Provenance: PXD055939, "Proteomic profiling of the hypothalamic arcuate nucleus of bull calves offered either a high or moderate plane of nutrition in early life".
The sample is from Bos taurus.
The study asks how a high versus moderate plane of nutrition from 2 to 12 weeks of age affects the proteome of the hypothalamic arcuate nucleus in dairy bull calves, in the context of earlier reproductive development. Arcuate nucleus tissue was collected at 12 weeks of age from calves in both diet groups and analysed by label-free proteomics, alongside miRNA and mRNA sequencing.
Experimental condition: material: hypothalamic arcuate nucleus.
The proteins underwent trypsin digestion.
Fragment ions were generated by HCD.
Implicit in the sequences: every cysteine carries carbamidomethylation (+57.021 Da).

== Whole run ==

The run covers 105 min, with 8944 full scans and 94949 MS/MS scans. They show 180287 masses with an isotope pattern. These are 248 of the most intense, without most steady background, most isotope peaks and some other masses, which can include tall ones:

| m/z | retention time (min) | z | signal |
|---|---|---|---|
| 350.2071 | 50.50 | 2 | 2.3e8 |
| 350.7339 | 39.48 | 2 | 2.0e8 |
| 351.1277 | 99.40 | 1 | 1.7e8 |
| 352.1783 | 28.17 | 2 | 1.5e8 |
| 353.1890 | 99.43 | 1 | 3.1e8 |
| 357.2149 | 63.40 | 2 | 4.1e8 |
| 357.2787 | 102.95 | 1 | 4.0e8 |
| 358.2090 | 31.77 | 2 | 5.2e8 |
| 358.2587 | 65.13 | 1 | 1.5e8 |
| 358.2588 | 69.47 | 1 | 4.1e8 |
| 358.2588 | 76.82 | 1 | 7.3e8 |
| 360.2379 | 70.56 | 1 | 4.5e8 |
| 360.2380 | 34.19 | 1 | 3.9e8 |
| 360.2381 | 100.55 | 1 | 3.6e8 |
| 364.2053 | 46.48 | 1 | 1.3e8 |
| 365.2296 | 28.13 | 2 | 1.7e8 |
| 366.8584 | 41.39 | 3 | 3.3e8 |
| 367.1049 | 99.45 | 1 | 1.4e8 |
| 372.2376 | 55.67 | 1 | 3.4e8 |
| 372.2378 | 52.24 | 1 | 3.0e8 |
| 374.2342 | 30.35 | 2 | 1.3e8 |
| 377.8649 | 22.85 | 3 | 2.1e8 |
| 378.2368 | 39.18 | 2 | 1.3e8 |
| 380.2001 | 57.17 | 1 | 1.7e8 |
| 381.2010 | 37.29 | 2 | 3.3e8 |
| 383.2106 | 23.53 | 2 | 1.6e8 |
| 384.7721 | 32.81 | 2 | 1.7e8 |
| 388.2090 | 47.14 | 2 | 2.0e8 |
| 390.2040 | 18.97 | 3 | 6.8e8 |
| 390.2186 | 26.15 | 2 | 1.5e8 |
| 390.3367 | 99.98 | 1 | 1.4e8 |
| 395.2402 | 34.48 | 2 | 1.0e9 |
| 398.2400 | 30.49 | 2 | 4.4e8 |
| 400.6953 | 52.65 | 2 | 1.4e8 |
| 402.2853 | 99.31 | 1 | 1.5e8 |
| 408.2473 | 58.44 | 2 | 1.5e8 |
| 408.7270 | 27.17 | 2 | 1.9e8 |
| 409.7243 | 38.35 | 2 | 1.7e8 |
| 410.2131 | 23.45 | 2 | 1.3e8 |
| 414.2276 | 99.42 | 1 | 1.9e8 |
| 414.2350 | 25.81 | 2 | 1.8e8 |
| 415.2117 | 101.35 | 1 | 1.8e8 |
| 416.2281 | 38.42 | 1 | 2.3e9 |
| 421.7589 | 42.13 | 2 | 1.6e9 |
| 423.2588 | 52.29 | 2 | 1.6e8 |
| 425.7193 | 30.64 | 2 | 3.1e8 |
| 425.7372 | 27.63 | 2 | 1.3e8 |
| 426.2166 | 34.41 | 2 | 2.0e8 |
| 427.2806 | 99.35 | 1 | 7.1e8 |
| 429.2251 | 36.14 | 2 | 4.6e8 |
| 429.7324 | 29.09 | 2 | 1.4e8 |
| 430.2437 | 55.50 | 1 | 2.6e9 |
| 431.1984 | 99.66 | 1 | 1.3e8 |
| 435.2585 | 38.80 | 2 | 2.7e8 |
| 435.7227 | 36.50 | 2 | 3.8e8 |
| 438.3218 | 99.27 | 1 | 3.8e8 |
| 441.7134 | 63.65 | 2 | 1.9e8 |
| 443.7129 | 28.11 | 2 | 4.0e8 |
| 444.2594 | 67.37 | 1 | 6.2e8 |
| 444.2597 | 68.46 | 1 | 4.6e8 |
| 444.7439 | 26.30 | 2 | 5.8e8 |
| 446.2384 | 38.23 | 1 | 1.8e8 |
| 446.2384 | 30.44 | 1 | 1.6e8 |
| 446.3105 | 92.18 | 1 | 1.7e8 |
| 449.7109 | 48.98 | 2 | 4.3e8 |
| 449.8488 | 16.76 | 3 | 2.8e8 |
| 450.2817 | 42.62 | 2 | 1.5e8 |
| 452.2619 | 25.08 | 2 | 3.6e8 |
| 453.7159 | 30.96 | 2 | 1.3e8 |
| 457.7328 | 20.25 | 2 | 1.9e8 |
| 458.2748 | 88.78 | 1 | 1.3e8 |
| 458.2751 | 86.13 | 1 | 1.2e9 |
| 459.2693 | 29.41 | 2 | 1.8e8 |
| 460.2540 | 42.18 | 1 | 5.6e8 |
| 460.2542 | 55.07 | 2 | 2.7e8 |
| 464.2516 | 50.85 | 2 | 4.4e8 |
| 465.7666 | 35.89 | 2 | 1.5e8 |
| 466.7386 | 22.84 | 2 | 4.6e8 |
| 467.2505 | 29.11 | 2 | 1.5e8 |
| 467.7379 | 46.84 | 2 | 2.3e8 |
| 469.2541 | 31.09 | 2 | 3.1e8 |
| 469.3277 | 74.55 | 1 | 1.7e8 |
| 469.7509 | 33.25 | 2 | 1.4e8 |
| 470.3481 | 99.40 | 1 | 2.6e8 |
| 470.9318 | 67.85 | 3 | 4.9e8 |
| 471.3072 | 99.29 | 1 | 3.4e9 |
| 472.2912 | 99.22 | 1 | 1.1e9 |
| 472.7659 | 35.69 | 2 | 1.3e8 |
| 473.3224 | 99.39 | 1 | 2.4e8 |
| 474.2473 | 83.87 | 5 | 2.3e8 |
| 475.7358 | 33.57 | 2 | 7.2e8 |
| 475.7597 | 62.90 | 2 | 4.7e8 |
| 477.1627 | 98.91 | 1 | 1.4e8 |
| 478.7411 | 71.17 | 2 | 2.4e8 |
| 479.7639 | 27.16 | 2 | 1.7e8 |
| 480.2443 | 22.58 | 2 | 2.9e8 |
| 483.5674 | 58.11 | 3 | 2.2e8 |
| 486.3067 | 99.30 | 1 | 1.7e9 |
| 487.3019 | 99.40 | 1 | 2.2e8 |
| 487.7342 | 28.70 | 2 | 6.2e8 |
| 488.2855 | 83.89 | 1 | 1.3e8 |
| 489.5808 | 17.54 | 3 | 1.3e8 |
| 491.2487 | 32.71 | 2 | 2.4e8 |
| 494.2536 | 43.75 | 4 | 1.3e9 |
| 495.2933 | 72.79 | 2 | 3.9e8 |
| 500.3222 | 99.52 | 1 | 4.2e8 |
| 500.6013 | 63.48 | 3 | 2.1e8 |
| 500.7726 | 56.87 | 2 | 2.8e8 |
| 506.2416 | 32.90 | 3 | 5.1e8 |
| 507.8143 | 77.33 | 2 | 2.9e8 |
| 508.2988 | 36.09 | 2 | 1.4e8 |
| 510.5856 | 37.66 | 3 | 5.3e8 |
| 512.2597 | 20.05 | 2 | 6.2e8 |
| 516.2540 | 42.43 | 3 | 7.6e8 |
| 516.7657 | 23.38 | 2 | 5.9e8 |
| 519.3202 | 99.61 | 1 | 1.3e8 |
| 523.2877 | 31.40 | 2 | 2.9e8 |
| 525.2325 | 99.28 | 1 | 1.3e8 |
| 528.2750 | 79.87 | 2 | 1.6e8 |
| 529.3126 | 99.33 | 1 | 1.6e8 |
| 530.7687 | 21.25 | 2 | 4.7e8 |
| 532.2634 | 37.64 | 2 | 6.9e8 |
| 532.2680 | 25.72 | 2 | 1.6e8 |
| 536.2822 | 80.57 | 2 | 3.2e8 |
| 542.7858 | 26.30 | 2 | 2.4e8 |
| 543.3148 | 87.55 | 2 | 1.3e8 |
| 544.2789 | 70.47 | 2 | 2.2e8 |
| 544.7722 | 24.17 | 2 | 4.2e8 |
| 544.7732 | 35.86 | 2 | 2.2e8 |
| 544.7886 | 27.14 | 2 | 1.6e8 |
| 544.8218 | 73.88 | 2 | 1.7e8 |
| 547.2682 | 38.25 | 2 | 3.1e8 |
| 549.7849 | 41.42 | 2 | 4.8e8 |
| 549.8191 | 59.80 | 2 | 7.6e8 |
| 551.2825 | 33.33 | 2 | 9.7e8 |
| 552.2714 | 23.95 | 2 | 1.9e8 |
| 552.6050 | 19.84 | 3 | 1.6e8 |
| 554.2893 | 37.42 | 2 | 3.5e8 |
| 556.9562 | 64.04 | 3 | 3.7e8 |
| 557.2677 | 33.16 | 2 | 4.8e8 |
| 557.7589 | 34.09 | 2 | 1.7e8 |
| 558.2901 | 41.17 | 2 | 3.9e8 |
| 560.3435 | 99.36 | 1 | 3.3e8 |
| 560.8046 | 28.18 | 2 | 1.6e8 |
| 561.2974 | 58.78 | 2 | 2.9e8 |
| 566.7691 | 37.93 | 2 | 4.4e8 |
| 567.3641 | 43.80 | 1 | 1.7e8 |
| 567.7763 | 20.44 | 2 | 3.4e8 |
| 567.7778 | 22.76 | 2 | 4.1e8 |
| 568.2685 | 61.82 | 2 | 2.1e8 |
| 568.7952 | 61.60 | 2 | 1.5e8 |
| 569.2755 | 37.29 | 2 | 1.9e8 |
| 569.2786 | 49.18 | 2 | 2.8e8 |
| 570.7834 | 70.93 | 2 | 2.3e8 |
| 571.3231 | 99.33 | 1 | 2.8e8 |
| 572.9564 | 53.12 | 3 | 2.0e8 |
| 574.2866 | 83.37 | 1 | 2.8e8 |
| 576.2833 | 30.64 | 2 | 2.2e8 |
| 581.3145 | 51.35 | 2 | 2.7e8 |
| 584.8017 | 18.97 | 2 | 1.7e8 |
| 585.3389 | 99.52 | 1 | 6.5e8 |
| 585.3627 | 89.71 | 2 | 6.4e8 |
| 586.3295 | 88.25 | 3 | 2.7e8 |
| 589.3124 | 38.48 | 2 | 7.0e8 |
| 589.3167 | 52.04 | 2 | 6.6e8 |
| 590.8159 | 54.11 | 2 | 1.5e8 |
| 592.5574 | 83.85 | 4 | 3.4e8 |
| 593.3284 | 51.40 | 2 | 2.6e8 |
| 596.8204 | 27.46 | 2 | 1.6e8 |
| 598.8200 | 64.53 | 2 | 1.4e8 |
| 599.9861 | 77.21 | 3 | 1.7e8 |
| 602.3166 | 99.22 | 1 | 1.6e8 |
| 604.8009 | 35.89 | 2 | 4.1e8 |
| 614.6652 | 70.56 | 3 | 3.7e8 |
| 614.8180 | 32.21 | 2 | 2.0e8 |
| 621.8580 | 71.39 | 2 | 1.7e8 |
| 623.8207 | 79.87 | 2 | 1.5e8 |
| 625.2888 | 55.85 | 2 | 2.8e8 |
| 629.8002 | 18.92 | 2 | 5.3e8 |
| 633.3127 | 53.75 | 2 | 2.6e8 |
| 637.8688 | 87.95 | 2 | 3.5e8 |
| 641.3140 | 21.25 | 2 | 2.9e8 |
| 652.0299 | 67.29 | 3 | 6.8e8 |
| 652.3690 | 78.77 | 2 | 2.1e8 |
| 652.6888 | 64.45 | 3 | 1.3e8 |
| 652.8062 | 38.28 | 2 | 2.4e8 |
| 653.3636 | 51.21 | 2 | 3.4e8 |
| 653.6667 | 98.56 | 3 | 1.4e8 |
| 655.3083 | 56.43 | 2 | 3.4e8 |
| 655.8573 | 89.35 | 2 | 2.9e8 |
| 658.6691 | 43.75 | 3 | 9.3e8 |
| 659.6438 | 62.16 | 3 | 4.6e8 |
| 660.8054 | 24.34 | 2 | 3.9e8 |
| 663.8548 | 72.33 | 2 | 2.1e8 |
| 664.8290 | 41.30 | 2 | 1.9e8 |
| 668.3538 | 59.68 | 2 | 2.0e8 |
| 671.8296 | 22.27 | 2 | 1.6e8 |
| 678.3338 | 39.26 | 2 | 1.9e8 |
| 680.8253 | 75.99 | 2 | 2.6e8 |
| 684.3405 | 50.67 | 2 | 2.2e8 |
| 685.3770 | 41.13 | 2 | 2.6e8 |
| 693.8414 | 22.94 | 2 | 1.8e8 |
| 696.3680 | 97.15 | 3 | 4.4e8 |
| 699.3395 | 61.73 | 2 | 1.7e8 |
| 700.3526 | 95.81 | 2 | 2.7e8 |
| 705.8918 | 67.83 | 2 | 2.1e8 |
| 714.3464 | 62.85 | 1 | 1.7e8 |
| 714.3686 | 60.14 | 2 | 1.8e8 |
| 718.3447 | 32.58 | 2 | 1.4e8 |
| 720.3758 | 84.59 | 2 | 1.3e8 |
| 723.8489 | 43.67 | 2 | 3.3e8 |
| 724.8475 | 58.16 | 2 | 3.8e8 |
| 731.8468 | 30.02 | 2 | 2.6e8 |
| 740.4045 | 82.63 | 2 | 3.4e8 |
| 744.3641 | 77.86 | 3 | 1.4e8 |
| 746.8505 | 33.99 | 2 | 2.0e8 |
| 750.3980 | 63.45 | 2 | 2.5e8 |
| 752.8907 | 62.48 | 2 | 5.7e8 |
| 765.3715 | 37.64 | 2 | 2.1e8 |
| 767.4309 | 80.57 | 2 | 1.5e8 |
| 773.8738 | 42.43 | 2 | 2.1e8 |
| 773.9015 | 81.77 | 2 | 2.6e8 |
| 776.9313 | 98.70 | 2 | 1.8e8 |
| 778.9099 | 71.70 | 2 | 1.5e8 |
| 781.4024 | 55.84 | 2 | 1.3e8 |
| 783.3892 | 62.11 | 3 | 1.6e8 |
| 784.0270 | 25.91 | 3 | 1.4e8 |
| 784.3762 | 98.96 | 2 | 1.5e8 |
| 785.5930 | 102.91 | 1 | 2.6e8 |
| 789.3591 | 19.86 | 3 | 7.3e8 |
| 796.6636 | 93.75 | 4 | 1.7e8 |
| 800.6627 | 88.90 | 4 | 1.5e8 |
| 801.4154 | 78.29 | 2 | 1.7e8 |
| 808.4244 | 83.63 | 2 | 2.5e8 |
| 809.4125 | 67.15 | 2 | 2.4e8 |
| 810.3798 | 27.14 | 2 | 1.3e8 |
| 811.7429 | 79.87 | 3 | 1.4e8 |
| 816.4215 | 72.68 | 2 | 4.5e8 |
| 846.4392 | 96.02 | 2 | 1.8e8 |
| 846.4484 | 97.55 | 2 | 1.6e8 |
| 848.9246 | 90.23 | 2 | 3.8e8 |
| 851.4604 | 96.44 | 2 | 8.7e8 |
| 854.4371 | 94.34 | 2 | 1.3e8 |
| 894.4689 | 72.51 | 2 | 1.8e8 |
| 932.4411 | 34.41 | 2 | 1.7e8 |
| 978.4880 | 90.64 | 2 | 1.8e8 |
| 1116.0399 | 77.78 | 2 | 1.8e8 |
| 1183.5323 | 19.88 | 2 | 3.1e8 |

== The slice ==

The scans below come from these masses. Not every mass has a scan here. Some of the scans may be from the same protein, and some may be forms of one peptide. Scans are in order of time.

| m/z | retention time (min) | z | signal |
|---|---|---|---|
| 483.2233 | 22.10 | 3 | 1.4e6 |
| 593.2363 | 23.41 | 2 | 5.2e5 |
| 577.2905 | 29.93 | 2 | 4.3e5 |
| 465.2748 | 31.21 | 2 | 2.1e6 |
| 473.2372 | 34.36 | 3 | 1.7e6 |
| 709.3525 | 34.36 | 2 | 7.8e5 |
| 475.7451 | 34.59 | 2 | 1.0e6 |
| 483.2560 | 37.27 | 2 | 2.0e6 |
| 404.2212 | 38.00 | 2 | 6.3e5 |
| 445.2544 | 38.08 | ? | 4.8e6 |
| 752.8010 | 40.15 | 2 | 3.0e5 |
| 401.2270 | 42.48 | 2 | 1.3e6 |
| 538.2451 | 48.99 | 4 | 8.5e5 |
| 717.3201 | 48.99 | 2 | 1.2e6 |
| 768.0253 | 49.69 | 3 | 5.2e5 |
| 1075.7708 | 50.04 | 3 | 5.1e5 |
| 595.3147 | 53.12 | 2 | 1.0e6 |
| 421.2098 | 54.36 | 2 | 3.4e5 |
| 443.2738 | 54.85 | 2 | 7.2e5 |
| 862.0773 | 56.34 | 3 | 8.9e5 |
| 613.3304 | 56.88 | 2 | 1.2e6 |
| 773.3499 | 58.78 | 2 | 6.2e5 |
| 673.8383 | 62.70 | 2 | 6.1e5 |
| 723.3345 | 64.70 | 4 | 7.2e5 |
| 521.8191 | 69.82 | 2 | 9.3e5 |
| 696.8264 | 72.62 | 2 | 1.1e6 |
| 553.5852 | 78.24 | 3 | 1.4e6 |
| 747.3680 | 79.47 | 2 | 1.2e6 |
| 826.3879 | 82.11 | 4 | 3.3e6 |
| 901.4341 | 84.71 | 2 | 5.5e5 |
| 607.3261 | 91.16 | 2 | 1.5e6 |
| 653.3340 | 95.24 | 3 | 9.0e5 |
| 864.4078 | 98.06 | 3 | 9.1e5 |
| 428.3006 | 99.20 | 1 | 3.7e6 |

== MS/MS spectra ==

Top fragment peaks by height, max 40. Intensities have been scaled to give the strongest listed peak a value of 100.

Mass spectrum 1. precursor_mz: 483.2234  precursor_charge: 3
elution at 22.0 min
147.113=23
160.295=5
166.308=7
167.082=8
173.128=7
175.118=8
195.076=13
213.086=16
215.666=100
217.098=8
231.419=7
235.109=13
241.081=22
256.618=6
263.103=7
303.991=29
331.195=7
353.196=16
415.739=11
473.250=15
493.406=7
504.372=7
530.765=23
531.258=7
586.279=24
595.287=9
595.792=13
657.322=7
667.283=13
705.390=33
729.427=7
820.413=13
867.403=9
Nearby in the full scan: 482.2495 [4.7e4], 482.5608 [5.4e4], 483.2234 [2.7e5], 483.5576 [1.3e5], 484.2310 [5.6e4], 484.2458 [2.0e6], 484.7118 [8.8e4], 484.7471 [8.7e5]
Call: EEEDDTERLPSK, 0.99
From: Protein canopy homolog 4 (CNPY4, Q3SWX1)
Labelled peaks:
| m/z | ion |
|---|---|
| 147.113 | y1 |
| 241.081 | b2-H2O |
| 331.195 | y3 |
| 415.739 | y7²⁺ |
| 473.250 | y8²⁺ |
| 530.765 | y9²⁺ |
| 586.279 | y10-H2O²⁺ |
| 595.287 | y10²⁺ |
| 595.792 | y10²⁺ 13C |
| 729.427 | y6 |

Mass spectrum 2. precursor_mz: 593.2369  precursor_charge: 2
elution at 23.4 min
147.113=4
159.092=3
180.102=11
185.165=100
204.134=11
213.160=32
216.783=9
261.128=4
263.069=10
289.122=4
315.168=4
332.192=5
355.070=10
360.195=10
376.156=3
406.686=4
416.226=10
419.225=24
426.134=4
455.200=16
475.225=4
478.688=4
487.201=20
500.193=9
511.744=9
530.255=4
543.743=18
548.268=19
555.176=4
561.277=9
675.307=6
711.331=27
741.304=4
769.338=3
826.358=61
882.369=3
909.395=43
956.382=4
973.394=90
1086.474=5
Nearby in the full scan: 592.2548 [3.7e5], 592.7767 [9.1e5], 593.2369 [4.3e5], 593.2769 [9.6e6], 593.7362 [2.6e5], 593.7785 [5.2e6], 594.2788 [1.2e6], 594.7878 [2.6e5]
Call: no confident match

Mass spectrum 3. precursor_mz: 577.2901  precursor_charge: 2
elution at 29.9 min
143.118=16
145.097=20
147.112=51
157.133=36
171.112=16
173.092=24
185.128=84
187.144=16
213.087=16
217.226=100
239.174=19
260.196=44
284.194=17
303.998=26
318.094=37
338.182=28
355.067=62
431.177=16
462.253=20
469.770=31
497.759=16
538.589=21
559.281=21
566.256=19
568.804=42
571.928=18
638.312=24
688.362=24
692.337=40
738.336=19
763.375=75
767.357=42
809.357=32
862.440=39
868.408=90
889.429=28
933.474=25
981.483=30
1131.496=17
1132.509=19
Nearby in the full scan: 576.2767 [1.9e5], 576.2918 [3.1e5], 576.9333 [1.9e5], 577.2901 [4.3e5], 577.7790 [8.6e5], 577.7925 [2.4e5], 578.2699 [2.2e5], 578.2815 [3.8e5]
Call: ATLTEEAYQK, 0.99
From: Phosphodiesterase (PDE4D, A0AAA9S3N4)
Labelled peaks:
| m/z | ion |
|---|---|
| 145.097 | a2 |
| 147.112 | y1 |
| 173.092 | b2 |
| 431.177 | internal TEEA |
| 638.312 | y5 |
| 767.357 | y6 |
| 868.408 | y7 |
| 981.483 | y8 |

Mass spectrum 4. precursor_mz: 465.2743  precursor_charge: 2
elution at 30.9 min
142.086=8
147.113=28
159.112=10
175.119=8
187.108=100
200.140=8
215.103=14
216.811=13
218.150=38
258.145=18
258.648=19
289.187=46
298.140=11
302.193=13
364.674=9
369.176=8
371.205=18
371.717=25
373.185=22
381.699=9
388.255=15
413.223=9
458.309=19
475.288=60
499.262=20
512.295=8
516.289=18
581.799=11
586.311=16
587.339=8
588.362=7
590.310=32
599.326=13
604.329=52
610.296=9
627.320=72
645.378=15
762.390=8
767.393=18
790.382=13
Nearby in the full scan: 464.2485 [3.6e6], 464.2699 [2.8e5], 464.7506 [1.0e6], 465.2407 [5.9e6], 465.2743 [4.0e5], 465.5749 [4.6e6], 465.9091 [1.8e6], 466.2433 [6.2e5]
Call: RQQVSRR, 0.85
From: Ral guanine nucleotide dissociation stimulator like 3 (ODAD3, A0AAA9T3M8)
Labelled peaks:
| m/z | ion |
|---|---|
| 175.119 | y1 |
| 413.223 | b3 |
| 512.295 | b4 |
| 599.326 | b5 |
| 645.378 | y5 |
Another precursor seems to contribute: DVRQQYESVAAK/3 at m/z 465.24, with y1 147.113, b2 215.103, y2 218.150, y3 289.187, b3 371.205, y4 388.255, y5 475.288, b4 499.262, y6 604.329, b5 627.320, y7 767.393, b6 790.382

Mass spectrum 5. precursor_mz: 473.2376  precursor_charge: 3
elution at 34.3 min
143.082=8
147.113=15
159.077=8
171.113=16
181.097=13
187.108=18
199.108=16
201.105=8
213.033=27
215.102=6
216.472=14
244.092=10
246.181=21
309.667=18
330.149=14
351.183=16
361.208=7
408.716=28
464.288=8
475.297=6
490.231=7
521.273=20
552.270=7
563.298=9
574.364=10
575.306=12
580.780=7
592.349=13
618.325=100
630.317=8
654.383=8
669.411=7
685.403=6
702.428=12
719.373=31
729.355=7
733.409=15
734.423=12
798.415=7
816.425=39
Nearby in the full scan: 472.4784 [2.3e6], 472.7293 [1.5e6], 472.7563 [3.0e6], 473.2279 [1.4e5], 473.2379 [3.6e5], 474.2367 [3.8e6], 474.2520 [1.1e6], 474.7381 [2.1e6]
Call: SAVGHEYVAEVEK, 0.90
From: Hematopoietic lineage cell-specific protein (HCLS1, A0AAA9T1U4)
Labelled peaks:
| m/z | ion |
|---|---|
| 147.113 | y1 |
| 159.077 | b2 |
| 552.270 | y9²⁺ |
| 575.306 | y5 |
| 580.780 | y10²⁺ |
| 630.317 | y11²⁺ |
Another precursor seems to contribute: MPTPPNYK/2 at m/z 474.24, with b3 330.149, y4 521.273, y5 618.325, y6 719.373, y7 816.425

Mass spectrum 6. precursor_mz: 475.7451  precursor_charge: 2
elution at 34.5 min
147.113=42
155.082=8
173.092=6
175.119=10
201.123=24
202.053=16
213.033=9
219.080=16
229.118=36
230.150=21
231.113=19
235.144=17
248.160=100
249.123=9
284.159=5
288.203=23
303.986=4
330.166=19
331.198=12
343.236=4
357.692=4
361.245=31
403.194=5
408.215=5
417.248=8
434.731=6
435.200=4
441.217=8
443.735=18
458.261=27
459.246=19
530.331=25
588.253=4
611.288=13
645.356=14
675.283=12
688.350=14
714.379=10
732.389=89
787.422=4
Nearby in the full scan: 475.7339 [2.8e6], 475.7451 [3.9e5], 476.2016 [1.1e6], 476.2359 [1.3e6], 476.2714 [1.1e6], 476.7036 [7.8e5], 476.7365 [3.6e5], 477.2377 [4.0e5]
Call: YVELDPSK, 0.90
From: Ras GTPase-activating protein 4B (RASA4B, A0A3Q1MDD9)
Labelled peaks:
| m/z | ion |
|---|---|
| 147.113 | y1 |
| 235.144 | a2 |
| 331.198 | y3 |
| 688.350 | y6 |
| 787.422 | y7 |
Another precursor seems to contribute: AM(ox)SDLELR/2 at m/z 475.73, with y1 175.119, b2 219.080, y2 288.203, y3 417.248, y4 530.331, y5 645.356, y6 732.389

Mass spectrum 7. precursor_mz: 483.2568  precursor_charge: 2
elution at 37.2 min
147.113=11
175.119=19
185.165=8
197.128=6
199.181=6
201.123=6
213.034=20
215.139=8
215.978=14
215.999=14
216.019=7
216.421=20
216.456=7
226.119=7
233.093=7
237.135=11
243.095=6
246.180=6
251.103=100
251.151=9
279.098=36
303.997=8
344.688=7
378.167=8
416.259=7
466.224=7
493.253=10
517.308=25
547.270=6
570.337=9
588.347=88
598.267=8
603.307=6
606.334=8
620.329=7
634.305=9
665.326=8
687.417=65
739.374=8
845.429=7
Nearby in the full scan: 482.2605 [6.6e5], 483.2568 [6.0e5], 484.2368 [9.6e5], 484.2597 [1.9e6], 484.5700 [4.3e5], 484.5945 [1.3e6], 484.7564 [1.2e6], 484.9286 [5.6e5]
Call: DYVATQLR, 0.99
From: Scaffold attachment factor B2 (SAFB2, A0AAA9S1Z4)
Labelled peaks:
| m/z | ion |
|---|---|
| 175.119 | y1 |
| 251.103 | a2 |
| 279.098 | b2 |
| 378.167 | b3 |
| 416.259 | y3 |
| 517.308 | y4 |
| 570.337 | y5-H2O |
| 588.347 | y5 |
| 687.417 | y6 |

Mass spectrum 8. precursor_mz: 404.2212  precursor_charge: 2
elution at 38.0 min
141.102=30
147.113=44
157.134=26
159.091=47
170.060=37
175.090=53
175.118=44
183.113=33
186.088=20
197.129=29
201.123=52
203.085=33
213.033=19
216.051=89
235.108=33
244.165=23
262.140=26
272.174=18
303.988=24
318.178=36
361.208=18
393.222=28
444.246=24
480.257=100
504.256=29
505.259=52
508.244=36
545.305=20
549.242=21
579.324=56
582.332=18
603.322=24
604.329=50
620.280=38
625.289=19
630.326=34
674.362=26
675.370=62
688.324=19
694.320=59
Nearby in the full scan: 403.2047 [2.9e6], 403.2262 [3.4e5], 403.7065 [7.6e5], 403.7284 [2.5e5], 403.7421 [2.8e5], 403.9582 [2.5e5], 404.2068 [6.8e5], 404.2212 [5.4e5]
Call: EVVSFAR, 0.98
From: Probable glutathione peroxidase 8 (GPX8, Q2NL01)
Labelled peaks:
| m/z | ion |
|---|---|
| 175.118 | y1 |
| 201.123 | a2 |
| 393.222 | y3 |
| 480.257 | y4 |
| 579.324 | y5 |
Another precursor seems to contribute: MAVWGNK/2 at m/z 403.20, with y1 147.113, b2 203.085, y3 318.178, y4 504.256, y5 603.322, y6 674.362

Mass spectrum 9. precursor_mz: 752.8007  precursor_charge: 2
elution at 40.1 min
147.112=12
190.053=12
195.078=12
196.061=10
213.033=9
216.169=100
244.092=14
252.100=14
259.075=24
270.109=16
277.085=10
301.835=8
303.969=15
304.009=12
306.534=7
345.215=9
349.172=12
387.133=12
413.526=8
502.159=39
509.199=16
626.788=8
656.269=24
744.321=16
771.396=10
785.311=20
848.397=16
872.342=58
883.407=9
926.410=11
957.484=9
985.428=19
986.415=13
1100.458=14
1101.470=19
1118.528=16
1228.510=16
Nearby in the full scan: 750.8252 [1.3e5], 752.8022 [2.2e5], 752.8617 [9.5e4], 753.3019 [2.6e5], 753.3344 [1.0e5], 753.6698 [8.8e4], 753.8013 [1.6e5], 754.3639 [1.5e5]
Call: EM(ox)QDLSEFCSDK, 0.99
From: PAT complex subunit CCDC47 (CCDC47, Q3ZC50)
Labelled peaks:
| m/z | ion |
|---|---|
| 147.112 | y1 |
| 244.092 | internal QD |
| 259.075 | b2-H2O |
| 277.085 | b2 |
| 349.172 | y3 |
| 387.133 | b3-H2O |
| 502.159 | b4-H2O |
| 509.199 | y4 |
| 656.269 | y5 |
| 785.311 | y6 |
| 872.342 | y7 |
| 985.428 | y8 |
| 1100.458 | y9 |
| 1101.470 | y9 13C |
| 1228.510 | y10 |

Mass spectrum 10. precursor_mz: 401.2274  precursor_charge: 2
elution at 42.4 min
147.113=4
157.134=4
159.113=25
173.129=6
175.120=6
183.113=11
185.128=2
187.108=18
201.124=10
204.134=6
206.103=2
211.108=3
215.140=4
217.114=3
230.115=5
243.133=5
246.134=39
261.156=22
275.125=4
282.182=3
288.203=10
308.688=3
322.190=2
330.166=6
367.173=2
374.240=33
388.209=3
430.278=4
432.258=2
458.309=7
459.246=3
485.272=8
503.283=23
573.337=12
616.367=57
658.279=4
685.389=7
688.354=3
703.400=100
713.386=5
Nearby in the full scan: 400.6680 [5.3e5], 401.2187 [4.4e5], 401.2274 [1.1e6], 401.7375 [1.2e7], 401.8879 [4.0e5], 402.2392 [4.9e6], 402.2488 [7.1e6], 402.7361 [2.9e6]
Call: LDDLGLR, 0.75; or LEEAALR, 0.10; or EVDGLLR, 0.05
Labelled peaks, assuming the first:
| m/z | ion |
|---|---|
| 175.120 | y1 |
| 201.124 | a2 |
| 211.108 | b2-H2O |
| 288.203 | y2 |
| 458.309 | y4 |
| 573.337 | y5 |

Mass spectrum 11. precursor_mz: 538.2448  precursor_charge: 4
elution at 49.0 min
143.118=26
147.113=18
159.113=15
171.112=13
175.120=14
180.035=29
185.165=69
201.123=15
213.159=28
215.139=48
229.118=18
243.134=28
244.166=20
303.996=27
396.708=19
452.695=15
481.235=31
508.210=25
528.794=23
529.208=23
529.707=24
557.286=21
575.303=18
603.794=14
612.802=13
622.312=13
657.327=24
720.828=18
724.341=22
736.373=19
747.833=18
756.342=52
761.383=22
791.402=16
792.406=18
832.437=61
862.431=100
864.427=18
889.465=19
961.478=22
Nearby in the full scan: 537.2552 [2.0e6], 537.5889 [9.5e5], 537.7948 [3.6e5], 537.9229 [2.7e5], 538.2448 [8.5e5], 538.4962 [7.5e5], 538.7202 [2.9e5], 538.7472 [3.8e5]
Call: TDFQQGCAETLYHSVHEK, 0.60
From: Persulfide dioxygenase ETHE1, mitochondrial (ETHE1, Q3T094), if the peptide is right
Labelled peaks:
| m/z | ion |
|---|---|
| 147.113 | y1 |
| 557.286 | y9²⁺ |
| 612.802 | y10-H2O²⁺ |
| 657.327 | y11²⁺ |
| 736.373 | y6 |

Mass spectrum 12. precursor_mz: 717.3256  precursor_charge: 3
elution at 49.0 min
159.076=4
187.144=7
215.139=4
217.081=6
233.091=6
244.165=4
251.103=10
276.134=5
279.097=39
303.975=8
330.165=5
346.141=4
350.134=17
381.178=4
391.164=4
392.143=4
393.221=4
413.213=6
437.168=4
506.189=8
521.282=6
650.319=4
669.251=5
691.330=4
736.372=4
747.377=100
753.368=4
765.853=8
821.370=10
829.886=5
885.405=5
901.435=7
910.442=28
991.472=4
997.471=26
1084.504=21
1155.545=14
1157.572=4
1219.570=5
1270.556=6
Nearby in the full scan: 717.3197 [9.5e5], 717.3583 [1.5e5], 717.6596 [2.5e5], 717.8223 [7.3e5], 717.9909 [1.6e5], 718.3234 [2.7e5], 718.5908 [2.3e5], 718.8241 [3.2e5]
Call: TDFQQGCAETLYHSVHEK, 0.90
From: Persulfide dioxygenase ETHE1, mitochondrial (ETHE1, Q3T094)
Labelled peaks:
| m/z | ion |
|---|---|
| 217.081 | b2 |
| 346.141 | b3-H2O |
| 413.213 | y3 |
| 736.372 | y6 |
| 765.853 | y13²⁺ |
| 821.370 | y14-NH3²⁺ |
| 829.886 | y14²⁺ |
| 885.405 | y15-NH3²⁺ |
Another precursor seems to contribute: YDASSYPEQFAR/2 at m/z 717.32, with b2 279.097, b3 350.134, y3 393.221, b4 437.168, y4 521.282, y6 747.377, y7 910.442, y8 997.471, y9 1084.504, y10 1155.545

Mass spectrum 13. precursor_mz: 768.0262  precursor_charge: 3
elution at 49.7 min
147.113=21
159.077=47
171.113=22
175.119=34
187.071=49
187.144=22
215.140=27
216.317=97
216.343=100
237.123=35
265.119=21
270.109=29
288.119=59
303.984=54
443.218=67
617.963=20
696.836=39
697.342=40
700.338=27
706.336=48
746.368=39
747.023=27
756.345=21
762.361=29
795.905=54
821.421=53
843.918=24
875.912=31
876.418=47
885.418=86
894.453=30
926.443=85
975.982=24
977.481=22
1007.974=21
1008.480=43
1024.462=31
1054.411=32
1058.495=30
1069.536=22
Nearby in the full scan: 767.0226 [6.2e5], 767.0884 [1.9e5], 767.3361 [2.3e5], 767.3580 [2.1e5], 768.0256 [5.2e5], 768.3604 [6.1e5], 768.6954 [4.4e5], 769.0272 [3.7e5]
Call: GETYTCVVGHEALPHM(ox)VTER, 0.99
From: Ig mu chain C region (A0A3Q1M032)
Labelled peaks:
| m/z | ion |
|---|---|
| 159.077 | a2 |
| 175.119 | y1 |
| 187.071 | b2 |
| 237.123 | internal TY-CO |
| 265.119 | internal TY |
| 270.109 | b3-H2O |
| 288.119 | b3 |
| 443.218 | y7²⁺ |
| 696.836 | y12²⁺ |
| 697.342 | y12²⁺ 13C |
| 746.368 | y13²⁺ |
| 762.361 | precursor-NH3³⁺ |
| 795.905 | y14²⁺ |
| 821.421 | y7-CH4SO |
| 843.918 | y15-CH4SO²⁺ |
| 875.912 | y15²⁺ |
| 876.418 | y15²⁺ 13C |
| 885.418 | y7 |
| 926.443 | y16²⁺ |
| 975.982 | y17-CH4SO²⁺ |
| 1007.974 | y17²⁺ |
| 1008.480 | y17²⁺ 13C |
| 1058.495 | y18²⁺ |
| 1069.536 | y9 |

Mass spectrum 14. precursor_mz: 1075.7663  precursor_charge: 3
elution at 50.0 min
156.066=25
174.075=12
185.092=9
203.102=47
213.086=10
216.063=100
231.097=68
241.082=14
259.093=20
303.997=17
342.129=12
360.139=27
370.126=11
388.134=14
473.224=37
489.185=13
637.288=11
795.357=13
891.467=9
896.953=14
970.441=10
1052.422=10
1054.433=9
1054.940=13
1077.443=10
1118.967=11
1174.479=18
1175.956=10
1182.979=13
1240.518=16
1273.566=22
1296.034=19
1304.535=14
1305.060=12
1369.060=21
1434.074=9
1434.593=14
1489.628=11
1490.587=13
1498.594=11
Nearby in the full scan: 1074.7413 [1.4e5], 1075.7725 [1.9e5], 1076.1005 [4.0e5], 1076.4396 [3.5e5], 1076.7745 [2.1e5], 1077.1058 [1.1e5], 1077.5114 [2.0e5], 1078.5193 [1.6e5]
Call: TEEEEQDQEEEEMTNTPVHSQHDPEDL, 0.90
From: Protein canopy homolog 4 (CNPY4, Q3SWX1)
Labelled peaks:
| m/z | ion |
|---|---|
| 203.102 | a2 |
| 213.086 | b2-H2O |
| 231.097 | b2 |
| 241.082 | internal EE-H2O |
| 259.093 | internal EE |
| 342.129 | b3-H2O |
| 360.139 | b3 |
| 370.126 | internal EEE-H2O |
| 388.134 | internal EEE |
| 473.224 | y4 |
| 489.185 | b4 |
| 637.288 | y11²⁺ |
| 795.357 | y14²⁺ |
| 1054.433 | y18²⁺ |
| 1054.940 | y18²⁺ 13C |
| 1077.443 | y9 |
| 1118.967 | y19²⁺ |
| 1174.479 | y20-NH3²⁺ |
| 1182.979 | y20²⁺ |
| 1240.518 | y21²⁺ |
| 1273.566 | y11 |
| 1296.034 | y22-NH3²⁺ |
| 1304.535 | y22²⁺ |
| 1369.060 | y23²⁺ |

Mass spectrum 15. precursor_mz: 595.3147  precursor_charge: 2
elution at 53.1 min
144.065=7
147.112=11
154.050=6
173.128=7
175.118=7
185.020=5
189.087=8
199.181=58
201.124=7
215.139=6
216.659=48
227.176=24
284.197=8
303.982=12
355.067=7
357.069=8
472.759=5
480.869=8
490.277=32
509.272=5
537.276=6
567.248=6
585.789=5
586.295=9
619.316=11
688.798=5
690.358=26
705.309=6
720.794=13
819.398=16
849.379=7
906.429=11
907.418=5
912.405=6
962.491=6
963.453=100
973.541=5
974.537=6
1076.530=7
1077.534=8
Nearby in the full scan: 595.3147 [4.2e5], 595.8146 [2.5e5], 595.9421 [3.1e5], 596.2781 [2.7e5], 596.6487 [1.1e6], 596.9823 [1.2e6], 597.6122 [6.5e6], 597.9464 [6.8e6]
Call: ILGSEAEPAFR, 0.99
From: Probable glutathione peroxidase 8 (GPX8, Q2NL01)
Labelled peaks:
| m/z | ion |
|---|---|
| 175.118 | y1 |
| 199.181 | a2 |
| 227.176 | b2 |
| 284.197 | b3 |
| 490.277 | y4 |
| 619.316 | y5 |
| 690.358 | y6 |
| 819.398 | y7 |
| 906.429 | y8 |
| 963.453 | y9 |
| 1076.530 | y10 |
| 1077.534 | y10 13C |

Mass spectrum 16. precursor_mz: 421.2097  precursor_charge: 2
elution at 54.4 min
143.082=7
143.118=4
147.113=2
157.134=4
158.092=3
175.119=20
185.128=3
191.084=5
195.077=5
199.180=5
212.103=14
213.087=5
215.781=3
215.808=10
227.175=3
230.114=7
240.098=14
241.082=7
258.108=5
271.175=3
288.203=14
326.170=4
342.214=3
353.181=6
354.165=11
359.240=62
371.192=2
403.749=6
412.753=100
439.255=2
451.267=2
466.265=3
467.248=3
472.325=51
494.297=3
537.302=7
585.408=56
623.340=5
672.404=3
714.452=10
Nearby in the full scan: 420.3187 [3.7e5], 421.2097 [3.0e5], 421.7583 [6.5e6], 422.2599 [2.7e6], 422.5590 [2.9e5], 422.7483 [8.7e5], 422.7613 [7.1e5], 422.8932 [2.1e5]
Call: SMESFLK, 0.90
From: Ras GTPase-activating protein 4B (RASA4B, A0A3Q1MDD9)
Labelled peaks:
| m/z | ion |
|---|---|
| 147.113 | y1 |
| 191.084 | a2 |
| 494.297 | y4 |
| 623.340 | y5 |

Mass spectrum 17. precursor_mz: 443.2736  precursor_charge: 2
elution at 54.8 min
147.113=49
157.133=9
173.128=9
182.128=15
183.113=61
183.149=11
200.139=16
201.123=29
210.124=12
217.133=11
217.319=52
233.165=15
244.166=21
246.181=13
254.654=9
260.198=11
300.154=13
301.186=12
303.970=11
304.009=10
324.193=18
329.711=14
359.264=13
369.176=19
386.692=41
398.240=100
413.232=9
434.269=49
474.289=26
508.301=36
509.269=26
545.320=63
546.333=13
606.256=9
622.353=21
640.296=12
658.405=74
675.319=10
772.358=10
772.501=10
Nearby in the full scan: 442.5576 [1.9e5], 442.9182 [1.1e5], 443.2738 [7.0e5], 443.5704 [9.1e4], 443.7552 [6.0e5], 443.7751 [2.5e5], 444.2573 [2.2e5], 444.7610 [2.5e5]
Call: QVLADIVK, 0.99
From: La-related protein 7 (LARP7, A0A3Q1LP50)
Labelled peaks:
| m/z | ion |
|---|---|
| 147.113 | y1 |
| 200.139 | a2 |
| 210.124 | b2-H2O |
| 246.181 | y2 |
| 300.154 | internal LAD |
| 324.193 | b3-NH3 |
| 329.711 | y6²⁺ |
| 359.264 | y3 |
| 434.269 | precursor-H2O²⁺ |
| 474.289 | y4 |
| 509.269 | b5-H2O |
| 545.320 | y5 |
| 622.353 | b6-H2O |
| 658.405 | y6 |

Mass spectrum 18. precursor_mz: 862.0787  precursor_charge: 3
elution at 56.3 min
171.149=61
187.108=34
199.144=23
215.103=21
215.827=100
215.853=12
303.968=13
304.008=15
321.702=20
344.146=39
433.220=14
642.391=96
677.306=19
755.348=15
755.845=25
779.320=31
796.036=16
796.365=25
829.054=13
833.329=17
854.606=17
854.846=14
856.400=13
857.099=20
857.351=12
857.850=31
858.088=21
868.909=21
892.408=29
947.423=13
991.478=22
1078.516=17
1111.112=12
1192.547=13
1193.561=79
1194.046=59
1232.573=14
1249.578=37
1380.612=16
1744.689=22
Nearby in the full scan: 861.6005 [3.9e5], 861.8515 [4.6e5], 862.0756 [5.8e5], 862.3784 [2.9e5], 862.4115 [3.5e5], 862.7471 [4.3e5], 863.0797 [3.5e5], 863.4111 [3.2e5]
Call: VVSSNFVDHGPDDESLEDPRLEK, 0.60
From: LDL receptor related protein associated protein 1 (LRPAP1, A0A3Q1MD85), if the peptide is right
Labelled peaks:
| m/z | ion |
|---|---|
| 171.149 | a2 |
| 199.144 | b2 |
| 321.702 | y5²⁺ |
| 642.391 | y5 |
| 796.036 | y21³⁺ |
| 796.365 | y21³⁺ 13C |
| 829.054 | y22³⁺ |
| 856.400 | precursor-NH3³⁺ |
| 868.909 | y15²⁺ |
| 1193.561 | y21²⁺ |
Another precursor seems to contribute: DVEMGNSVIEENEMK/2 at m/z 862.38, with b2 215.103, b3 344.146, y6 779.320, y7 892.408, y8 991.478, y9 1078.516, y10 1192.547, y11 1249.578, y12 1380.612

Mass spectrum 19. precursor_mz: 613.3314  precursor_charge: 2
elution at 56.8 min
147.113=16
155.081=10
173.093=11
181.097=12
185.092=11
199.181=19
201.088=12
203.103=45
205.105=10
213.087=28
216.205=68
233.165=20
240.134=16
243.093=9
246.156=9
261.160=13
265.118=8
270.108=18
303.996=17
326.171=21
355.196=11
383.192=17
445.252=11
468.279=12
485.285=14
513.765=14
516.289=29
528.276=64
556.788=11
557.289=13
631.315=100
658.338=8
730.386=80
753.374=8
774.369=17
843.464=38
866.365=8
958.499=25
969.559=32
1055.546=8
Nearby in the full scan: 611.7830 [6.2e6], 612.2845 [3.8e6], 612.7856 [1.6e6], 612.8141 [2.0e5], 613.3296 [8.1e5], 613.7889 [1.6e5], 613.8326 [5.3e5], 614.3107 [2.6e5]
Call: not identified

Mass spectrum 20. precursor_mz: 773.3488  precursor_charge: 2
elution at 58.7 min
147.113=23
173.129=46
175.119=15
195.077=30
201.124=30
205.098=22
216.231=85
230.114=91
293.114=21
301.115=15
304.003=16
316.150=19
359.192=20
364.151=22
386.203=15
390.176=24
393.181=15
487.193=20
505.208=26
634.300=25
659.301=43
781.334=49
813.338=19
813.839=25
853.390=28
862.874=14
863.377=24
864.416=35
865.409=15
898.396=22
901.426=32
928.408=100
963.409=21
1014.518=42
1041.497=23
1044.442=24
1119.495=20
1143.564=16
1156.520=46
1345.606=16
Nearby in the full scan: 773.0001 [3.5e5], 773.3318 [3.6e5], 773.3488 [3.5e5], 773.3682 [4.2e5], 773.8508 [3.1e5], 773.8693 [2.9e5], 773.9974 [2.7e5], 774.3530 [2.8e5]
Call: FGGQDIFM(ox)TEEQK, 0.99
From: Sodium channel protein (SCN2A, A0AAA9U2K0)
Labelled peaks:
| m/z | ion |
|---|---|
| 147.113 | y1 |
| 205.098 | b2 |
| 301.115 | internal GQD |
| 386.203 | y3-H2O |
| 390.176 | b4 |
| 487.193 | b5-H2O |
| 505.208 | b5 |
| 634.300 | y5 |
| 781.334 | y6 |
| 864.416 | y7-CH4SO |
| 928.408 | y7 |
| 1041.497 | y8 |
| 1156.520 | y9 |

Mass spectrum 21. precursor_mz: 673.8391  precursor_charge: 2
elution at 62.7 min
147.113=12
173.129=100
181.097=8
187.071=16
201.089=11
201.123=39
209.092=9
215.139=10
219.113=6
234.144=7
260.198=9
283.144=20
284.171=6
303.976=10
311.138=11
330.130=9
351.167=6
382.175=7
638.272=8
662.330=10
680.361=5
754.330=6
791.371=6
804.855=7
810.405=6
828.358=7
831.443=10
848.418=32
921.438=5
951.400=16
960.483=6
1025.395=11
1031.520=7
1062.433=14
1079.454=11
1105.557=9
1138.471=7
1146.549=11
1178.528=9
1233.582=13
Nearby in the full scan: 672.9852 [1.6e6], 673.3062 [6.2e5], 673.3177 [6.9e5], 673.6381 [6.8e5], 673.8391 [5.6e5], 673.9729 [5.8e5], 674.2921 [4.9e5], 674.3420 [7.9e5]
Call: ISDAELEAELEK, 0.99
From: Charged multivesicular body protein 7 (CHMP7, A6H704)
Labelled peaks:
| m/z | ion |
|---|---|
| 147.113 | y1 |
| 173.129 | a2 |
| 201.123 | b2 |
| 330.130 | internal EAE |
| 351.167 | y6-NH3²⁺ |
| 831.443 | y7 |
| 960.483 | y8 |
| 1031.520 | y9 |
| 1146.549 | y10 |
| 1233.582 | y11 |
Another precursor seems to contribute: TVYFAEEVQCEGSSFHK/3 at m/z 673.30, with y2 284.171, y7 791.371, y8 951.400, y9 1079.454, y10 1178.528

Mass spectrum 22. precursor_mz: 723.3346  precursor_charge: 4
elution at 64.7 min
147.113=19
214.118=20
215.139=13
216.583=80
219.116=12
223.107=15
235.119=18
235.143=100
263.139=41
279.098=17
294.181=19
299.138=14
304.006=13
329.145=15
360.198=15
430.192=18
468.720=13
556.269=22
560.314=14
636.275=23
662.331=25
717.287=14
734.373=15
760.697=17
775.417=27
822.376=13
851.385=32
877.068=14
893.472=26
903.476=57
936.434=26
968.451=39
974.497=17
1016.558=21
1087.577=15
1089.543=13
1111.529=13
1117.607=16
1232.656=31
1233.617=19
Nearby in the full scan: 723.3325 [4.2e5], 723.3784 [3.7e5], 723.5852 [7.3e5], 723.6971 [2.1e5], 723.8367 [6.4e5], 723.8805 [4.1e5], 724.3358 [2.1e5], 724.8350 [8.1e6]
Call: VYYDATLEPHPFGETAYSDGTDASRK, 0.90
From: UPF0669 protein C6orf120 homolog (A2VDZ5)
Labelled peaks:
| m/z | ion |
|---|---|
| 147.113 | y1 |
| 235.143 | a2 |
| 263.139 | b2 |
| 468.720 | y9²⁺ |
| 734.373 | y7 |
| 822.376 | y23³⁺ |
| 851.385 | y16²⁺ |
| 936.434 | y9 |
| 968.451 | y18²⁺ |
Another precursor seems to contribute: VNDTIQIDLETGK/2 at m/z 723.38, with b2 214.118, b3 329.145, b4 430.192, y6 662.331, y7 775.417, y8 903.476, y9 1016.558, y10 1117.607

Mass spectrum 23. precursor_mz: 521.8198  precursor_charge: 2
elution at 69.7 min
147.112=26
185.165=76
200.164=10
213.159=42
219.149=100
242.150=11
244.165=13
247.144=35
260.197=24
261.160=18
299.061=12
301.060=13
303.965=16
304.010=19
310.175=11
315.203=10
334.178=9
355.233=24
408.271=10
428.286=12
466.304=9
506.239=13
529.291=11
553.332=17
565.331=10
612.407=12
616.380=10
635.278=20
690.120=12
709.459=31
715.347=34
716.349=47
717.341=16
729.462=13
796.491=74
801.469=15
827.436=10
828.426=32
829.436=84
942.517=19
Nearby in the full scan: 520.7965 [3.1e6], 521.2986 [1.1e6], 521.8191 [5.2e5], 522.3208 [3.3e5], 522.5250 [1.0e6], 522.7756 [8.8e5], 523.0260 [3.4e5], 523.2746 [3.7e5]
Call: FVSPAILAPK, 0.99
From: Ras GTPase-activating protein 4B (RASA4B, A0A3Q1MDD9)
Labelled peaks:
| m/z | ion |
|---|---|
| 147.112 | y1 |
| 219.149 | a2 |
| 244.165 | y2 |
| 247.144 | b2 |
| 315.203 | y3 |
| 334.178 | b3 |
| 355.233 | y7²⁺ |
| 428.286 | y4 |
| 466.304 | internal PAILA |
| 612.407 | y6 |
| 709.459 | y7 |
| 796.491 | y8 |

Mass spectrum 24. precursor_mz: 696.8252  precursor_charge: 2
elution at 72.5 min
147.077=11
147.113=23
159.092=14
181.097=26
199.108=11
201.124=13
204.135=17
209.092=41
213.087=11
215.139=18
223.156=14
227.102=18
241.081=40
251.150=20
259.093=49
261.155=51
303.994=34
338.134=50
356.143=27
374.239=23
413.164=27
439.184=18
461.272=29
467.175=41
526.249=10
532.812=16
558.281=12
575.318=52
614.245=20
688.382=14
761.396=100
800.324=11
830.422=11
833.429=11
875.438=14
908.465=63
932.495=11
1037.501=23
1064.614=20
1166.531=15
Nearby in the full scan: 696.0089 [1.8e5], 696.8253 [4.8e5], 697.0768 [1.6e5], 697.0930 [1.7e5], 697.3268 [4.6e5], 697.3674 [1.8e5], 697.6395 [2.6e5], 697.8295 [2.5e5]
Call: EPEEFWNSLGGK, 0.99
From: Scinderin (SCIN, Q28046)
Labelled peaks:
| m/z | ion |
|---|---|
| 147.113 | y1 |
| 159.092 | imm W |
| 199.108 | a2 |
| 201.124 | internal SL |
| 204.135 | y2 |
| 209.092 | b2-H2O |
| 227.102 | b2 |
| 241.081 | internal EE-H2O |
| 259.093 | internal EE |
| 261.155 | y3 |
| 338.134 | b3-H2O |
| 356.143 | b3 |
| 374.239 | y4 |
| 461.272 | y5 |
| 467.175 | b4-H2O |
| 558.281 | y6-NH3 |
| 575.318 | y6 |
| 614.245 | b5-H2O |
| 761.396 | y7 |
| 800.324 | b6-H2O |
| 908.465 | y8 |
| 1037.501 | y9 |
| 1166.531 | y10 |

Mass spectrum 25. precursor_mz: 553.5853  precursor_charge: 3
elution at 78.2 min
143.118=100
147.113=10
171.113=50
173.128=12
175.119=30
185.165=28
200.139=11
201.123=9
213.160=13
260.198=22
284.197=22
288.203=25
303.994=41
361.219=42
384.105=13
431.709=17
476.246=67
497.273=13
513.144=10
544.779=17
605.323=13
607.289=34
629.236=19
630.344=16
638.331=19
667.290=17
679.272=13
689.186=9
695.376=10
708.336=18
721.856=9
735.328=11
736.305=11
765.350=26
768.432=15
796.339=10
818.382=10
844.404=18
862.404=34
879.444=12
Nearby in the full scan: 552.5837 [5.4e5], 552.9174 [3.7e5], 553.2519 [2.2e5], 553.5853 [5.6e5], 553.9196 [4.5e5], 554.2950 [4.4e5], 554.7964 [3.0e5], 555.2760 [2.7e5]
Call: unknown

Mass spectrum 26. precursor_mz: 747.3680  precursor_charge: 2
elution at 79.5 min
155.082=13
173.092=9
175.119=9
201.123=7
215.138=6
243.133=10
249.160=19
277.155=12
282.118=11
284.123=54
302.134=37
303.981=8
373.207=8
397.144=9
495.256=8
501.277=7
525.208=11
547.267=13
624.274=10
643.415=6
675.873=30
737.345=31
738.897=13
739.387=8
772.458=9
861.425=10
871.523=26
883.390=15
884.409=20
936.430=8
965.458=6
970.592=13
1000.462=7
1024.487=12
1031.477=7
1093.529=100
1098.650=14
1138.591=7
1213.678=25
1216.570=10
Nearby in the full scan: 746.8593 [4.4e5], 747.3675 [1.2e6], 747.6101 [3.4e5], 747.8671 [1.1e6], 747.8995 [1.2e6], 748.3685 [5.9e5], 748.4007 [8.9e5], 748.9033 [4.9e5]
Call: ATEVPLSWDSFNK, 0.90
From: Scinderin (SCIN, Q28046)
Labelled peaks:
| m/z | ion |
|---|---|
| 155.082 | b2-H2O |
| 173.092 | b2 |
| 284.123 | b3-H2O |
| 302.134 | b3 |
| 495.256 | y4 |
| 547.267 | y9²⁺ |
| 883.390 | y7 |
| 1093.529 | y9 |
Another precursor seems to contribute: SGHDQVVELLLER/2 at m/z 747.90, with y1 175.119, b3 282.118, b4 397.144, b5 525.208, b6 624.274, y5 643.415, y6 772.458, y7 871.523, y8 970.592, y9 1098.650, y10 1213.678

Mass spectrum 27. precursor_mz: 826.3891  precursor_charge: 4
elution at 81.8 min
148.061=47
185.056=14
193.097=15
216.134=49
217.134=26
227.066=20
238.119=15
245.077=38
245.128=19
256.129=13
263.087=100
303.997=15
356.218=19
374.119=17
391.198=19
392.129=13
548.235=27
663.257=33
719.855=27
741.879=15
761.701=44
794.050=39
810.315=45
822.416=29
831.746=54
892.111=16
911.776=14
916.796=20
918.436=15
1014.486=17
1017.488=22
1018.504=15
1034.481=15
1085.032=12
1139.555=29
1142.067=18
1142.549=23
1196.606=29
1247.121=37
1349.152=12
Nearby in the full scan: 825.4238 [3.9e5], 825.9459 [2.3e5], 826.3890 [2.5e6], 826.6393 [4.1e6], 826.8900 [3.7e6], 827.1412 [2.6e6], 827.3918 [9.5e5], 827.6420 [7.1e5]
Call: SKPFPWGDGNHTLFHNPHVNPLPTGYEDE, 0.90
From: Cytochrome c oxidase subunit 6A1, mitochondrial (COX6A1, P13182)
Labelled peaks:
| m/z | ion |
|---|---|
| 148.061 | y1 |
| 216.134 | b2 |
| 217.134 | internal PF-CO |
| 238.119 | internal PTG-H2O |
| 245.077 | y2-H2O |
| 245.128 | internal PF |
| 256.129 | internal PTG |
| 263.087 | y2 |
| 374.119 | y3-H2O |
| 392.129 | y3 |
| 548.235 | internal PTGYE |
| 761.701 | b20³⁺ |
| 794.050 | b21³⁺ |
| 810.315 | y7 |
| 831.746 | b22³⁺ |
| 918.436 | b16²⁺ |
| 1085.032 | b19²⁺ |
| 1247.121 | b22²⁺ |

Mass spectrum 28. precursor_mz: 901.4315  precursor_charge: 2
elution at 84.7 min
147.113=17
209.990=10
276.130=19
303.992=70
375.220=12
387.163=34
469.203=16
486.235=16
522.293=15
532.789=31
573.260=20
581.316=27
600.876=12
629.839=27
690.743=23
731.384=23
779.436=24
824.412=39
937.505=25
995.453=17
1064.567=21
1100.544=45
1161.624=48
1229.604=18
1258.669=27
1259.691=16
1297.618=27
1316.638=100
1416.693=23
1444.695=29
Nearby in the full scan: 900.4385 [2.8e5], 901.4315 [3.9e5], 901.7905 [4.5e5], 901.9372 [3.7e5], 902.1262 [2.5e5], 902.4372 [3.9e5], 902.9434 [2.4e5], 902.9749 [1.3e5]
Call: SGNQVSEYISNTFLDK, 0.99
From: Phosphodiesterase (PDE4D, A0AAA9S3N4)
Labelled peaks:
| m/z | ion |
|---|---|
| 147.113 | y1 |
| 375.220 | y3 |
| 387.163 | b4 |
| 469.203 | b5-NH3 |
| 486.235 | b5 |
| 522.293 | y4 |
| 573.260 | b6 |
| 824.412 | y7 |
| 937.505 | y8 |
| 1100.544 | y9 |
| 1229.604 | y10 |
| 1316.638 | y11 |
Another precursor seems to contribute: VREAFQPQEPDFPPPPPDLEQLR/3 at m/z 901.46, with b6 731.384, y10 1161.624, b11 1297.618, b12 1444.695

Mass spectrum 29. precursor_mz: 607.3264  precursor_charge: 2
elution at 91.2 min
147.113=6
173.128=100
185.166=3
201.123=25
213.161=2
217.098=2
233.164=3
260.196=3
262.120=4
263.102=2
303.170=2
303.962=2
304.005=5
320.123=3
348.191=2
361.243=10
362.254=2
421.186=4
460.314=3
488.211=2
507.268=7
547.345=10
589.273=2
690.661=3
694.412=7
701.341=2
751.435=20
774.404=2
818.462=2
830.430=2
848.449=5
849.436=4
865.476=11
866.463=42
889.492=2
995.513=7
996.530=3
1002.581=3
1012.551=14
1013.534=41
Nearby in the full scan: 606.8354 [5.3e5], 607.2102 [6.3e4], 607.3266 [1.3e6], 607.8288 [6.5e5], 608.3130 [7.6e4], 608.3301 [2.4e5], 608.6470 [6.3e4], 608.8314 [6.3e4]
Call: ISFKYEGEIK, 0.90
From: L1 transposable element RRM domain-containing protein (A0ABI0P2I1)
Labelled peaks:
| m/z | ion |
|---|---|
| 147.113 | y1 |
| 173.128 | a2 |
| 201.123 | b2 |
| 260.196 | y2 |
| 348.191 | b3 |
| 507.268 | y8²⁺ |
| 848.449 | y7-H2O |
| 849.436 | y7-NH3 |
| 866.463 | y7 |
| 995.513 | y8-H2O |
| 1013.534 | y8 |
Another precursor seems to contribute: SIFNGFSVTLK/2 at m/z 606.84, with y3 361.243, y4 460.314, y5 547.345, y6 694.412, y7 751.435, y8 865.476, y9 1012.551

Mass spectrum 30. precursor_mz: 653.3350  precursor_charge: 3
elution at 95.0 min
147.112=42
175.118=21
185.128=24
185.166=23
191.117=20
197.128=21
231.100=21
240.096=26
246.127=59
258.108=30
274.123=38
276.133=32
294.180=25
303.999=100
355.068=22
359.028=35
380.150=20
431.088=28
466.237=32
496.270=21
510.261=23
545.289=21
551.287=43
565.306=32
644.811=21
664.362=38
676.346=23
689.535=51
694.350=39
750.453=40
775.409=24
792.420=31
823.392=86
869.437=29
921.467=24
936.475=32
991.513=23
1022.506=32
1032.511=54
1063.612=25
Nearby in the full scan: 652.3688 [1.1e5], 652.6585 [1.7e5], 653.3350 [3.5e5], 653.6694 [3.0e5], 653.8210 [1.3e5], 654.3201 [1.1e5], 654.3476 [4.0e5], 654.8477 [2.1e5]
Call: HTQVVEELTEQLEQFK, 0.99
From: Myosin-11 (MYH11, A0A3Q1MG42)
Labelled peaks:
| m/z | ion |
|---|---|
| 147.112 | y1 |
| 294.180 | y2 |
| 466.237 | b4 |
| 510.261 | b9-H2O²⁺ |
| 551.287 | y4 |
| 565.306 | b5 |
| 664.362 | y5 |
| 676.346 | b6-H2O |
| 694.350 | b6 |
| 792.420 | y6 |
| 823.392 | b7 |
| 921.467 | y7 |
| 936.475 | b8 |
| 1022.506 | y8 |

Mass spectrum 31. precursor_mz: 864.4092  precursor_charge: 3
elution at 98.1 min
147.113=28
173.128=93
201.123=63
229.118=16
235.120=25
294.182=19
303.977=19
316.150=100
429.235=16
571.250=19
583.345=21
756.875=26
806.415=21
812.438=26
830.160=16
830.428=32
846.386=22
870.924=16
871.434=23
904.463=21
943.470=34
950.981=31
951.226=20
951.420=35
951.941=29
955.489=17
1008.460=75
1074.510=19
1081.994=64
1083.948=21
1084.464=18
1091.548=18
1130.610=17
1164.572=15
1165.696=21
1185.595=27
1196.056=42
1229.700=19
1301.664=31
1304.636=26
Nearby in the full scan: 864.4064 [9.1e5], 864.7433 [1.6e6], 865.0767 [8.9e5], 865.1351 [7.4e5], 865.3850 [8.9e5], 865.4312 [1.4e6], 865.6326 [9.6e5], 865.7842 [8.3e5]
Call: SLDLFN(deam)CEVTNLNDYRENVFK, 0.95
From: Acidic leucine-rich nuclear phosphoprotein 32 family member A (ANP32A, P51122)
Labelled peaks:
| m/z | ion |
|---|---|
| 147.113 | y1 |
| 173.128 | a2 |
| 201.123 | b2 |
| 229.118 | internal LD |
| 294.182 | y2 |
| 316.150 | b3 |
| 429.235 | b4 |
| 756.875 | y12²⁺ |
| 806.415 | y13²⁺ |
| 870.924 | y14²⁺ |
| 1008.460 | y16²⁺ |
| 1081.994 | y17²⁺ |
| 1196.056 | y19²⁺ |

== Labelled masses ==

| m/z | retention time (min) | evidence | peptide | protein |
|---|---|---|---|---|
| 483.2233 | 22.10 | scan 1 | EEEDDTERLPSK | CNPY4 |
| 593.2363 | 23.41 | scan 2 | unassigned | - |
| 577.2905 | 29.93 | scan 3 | ATLTEEAYQK | PDE4D |
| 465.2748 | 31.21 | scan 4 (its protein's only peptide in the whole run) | RQQVSRR | ODAD3 (rests on one peptide) |
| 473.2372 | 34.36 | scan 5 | SAVGHEYVAEVEK | HCLS1 |
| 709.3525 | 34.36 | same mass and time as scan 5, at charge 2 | SAVGHEYVAEVEK | HCLS1 |
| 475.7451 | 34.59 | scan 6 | YVELDPSK | RASA4B |
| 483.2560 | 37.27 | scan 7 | DYVATQLR | SAFB2 |
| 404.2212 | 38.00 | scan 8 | EVVSFAR | GPX8 |
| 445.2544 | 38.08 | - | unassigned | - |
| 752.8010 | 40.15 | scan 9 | EM(ox)QDLSEFCSDK | CCDC47 |
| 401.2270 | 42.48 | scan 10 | LDDLGLR (uncertain) | - |
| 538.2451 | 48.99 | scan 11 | TDFQQGCAETLYHSVHEK (uncertain) | ETHE1, if the peptide is right |
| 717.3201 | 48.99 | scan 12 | TDFQQGCAETLYHSVHEK | ETHE1 |
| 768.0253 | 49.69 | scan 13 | GETYTCVVGHEALPHM(ox)VTER | Ig mu chain C region (A0A3Q1M032) |
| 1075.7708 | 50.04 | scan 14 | TEEEEQDQEEEEMTNTPVHSQHDPEDL | CNPY4 |
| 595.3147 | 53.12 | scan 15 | ILGSEAEPAFR | GPX8 |
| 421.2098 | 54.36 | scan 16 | SMESFLK | RASA4B |
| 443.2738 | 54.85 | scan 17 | QVLADIVK | LARP7 |
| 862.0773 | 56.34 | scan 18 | VVSSNFVDHGPDDESLEDPRLEK (uncertain) | LRPAP1, if the peptide is right |
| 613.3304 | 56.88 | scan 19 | unassigned | - |
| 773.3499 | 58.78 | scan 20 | FGGQDIFM(ox)TEEQK | SCN2A |
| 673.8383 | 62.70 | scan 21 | ISDAELEAELEK | CHMP7 |
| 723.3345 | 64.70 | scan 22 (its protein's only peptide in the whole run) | VYYDATLEPHPFGETAYSDGTDASRK | UPF0669 protein C6orf120 homolog (A2VDZ5) (rests on one peptide) |
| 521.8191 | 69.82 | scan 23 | FVSPAILAPK | RASA4B |
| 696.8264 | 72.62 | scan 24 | EPEEFWNSLGGK | SCIN |
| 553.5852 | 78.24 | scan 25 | unassigned | - |
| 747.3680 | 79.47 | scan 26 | ATEVPLSWDSFNK | SCIN |
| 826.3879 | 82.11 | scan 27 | SKPFPWGDGNHTLFHNPHVNPLPTGYEDE | COX6A1 |
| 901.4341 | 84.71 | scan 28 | SGNQVSEYISNTFLDK | PDE4D |
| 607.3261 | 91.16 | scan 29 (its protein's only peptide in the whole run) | ISFKYEGEIK | L1 transposable element RRM domain-containing protein (A0ABI0P2I1) (rests on one peptide) |
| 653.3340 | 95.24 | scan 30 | HTQVVEELTEQLEQFK | MYH11 |
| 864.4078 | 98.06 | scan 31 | SLDLFN(deam)CEVTNLNDYRENVFK | ANP32A |
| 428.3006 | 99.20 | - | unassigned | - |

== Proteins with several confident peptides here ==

- Scans 1 and 14: 2 peptides of Protein canopy homolog 4 (CNPY4, Q3SWX1). These scans cover residues 25-36 and 213-239 of its 239 residues.
- Scans 3 and 28: 2 peptides of Phosphodiesterase (PDE4D, A0AAA9S3N4). These scans cover residues 203-212 and 262-277 of its 745 residues.
- Scans 6, 16 and 23: 3 peptides of Ras GTPase-activating protein 4B (RASA4B, A0A3Q1MDD9). These scans cover residues 350-356, 380-387 and 473-482 of its 797 residues.
- Scans 8 and 15: 2 peptides of Probable glutathione peroxidase 8 (GPX8, Q2NL01). These scans cover residues 121-127 and 142-152 of its 209 residues.
- Scans 24 and 26: 2 peptides of Scinderin (SCIN, Q28046). These scans cover residues 150-162 and 585-596 of its 715 residues.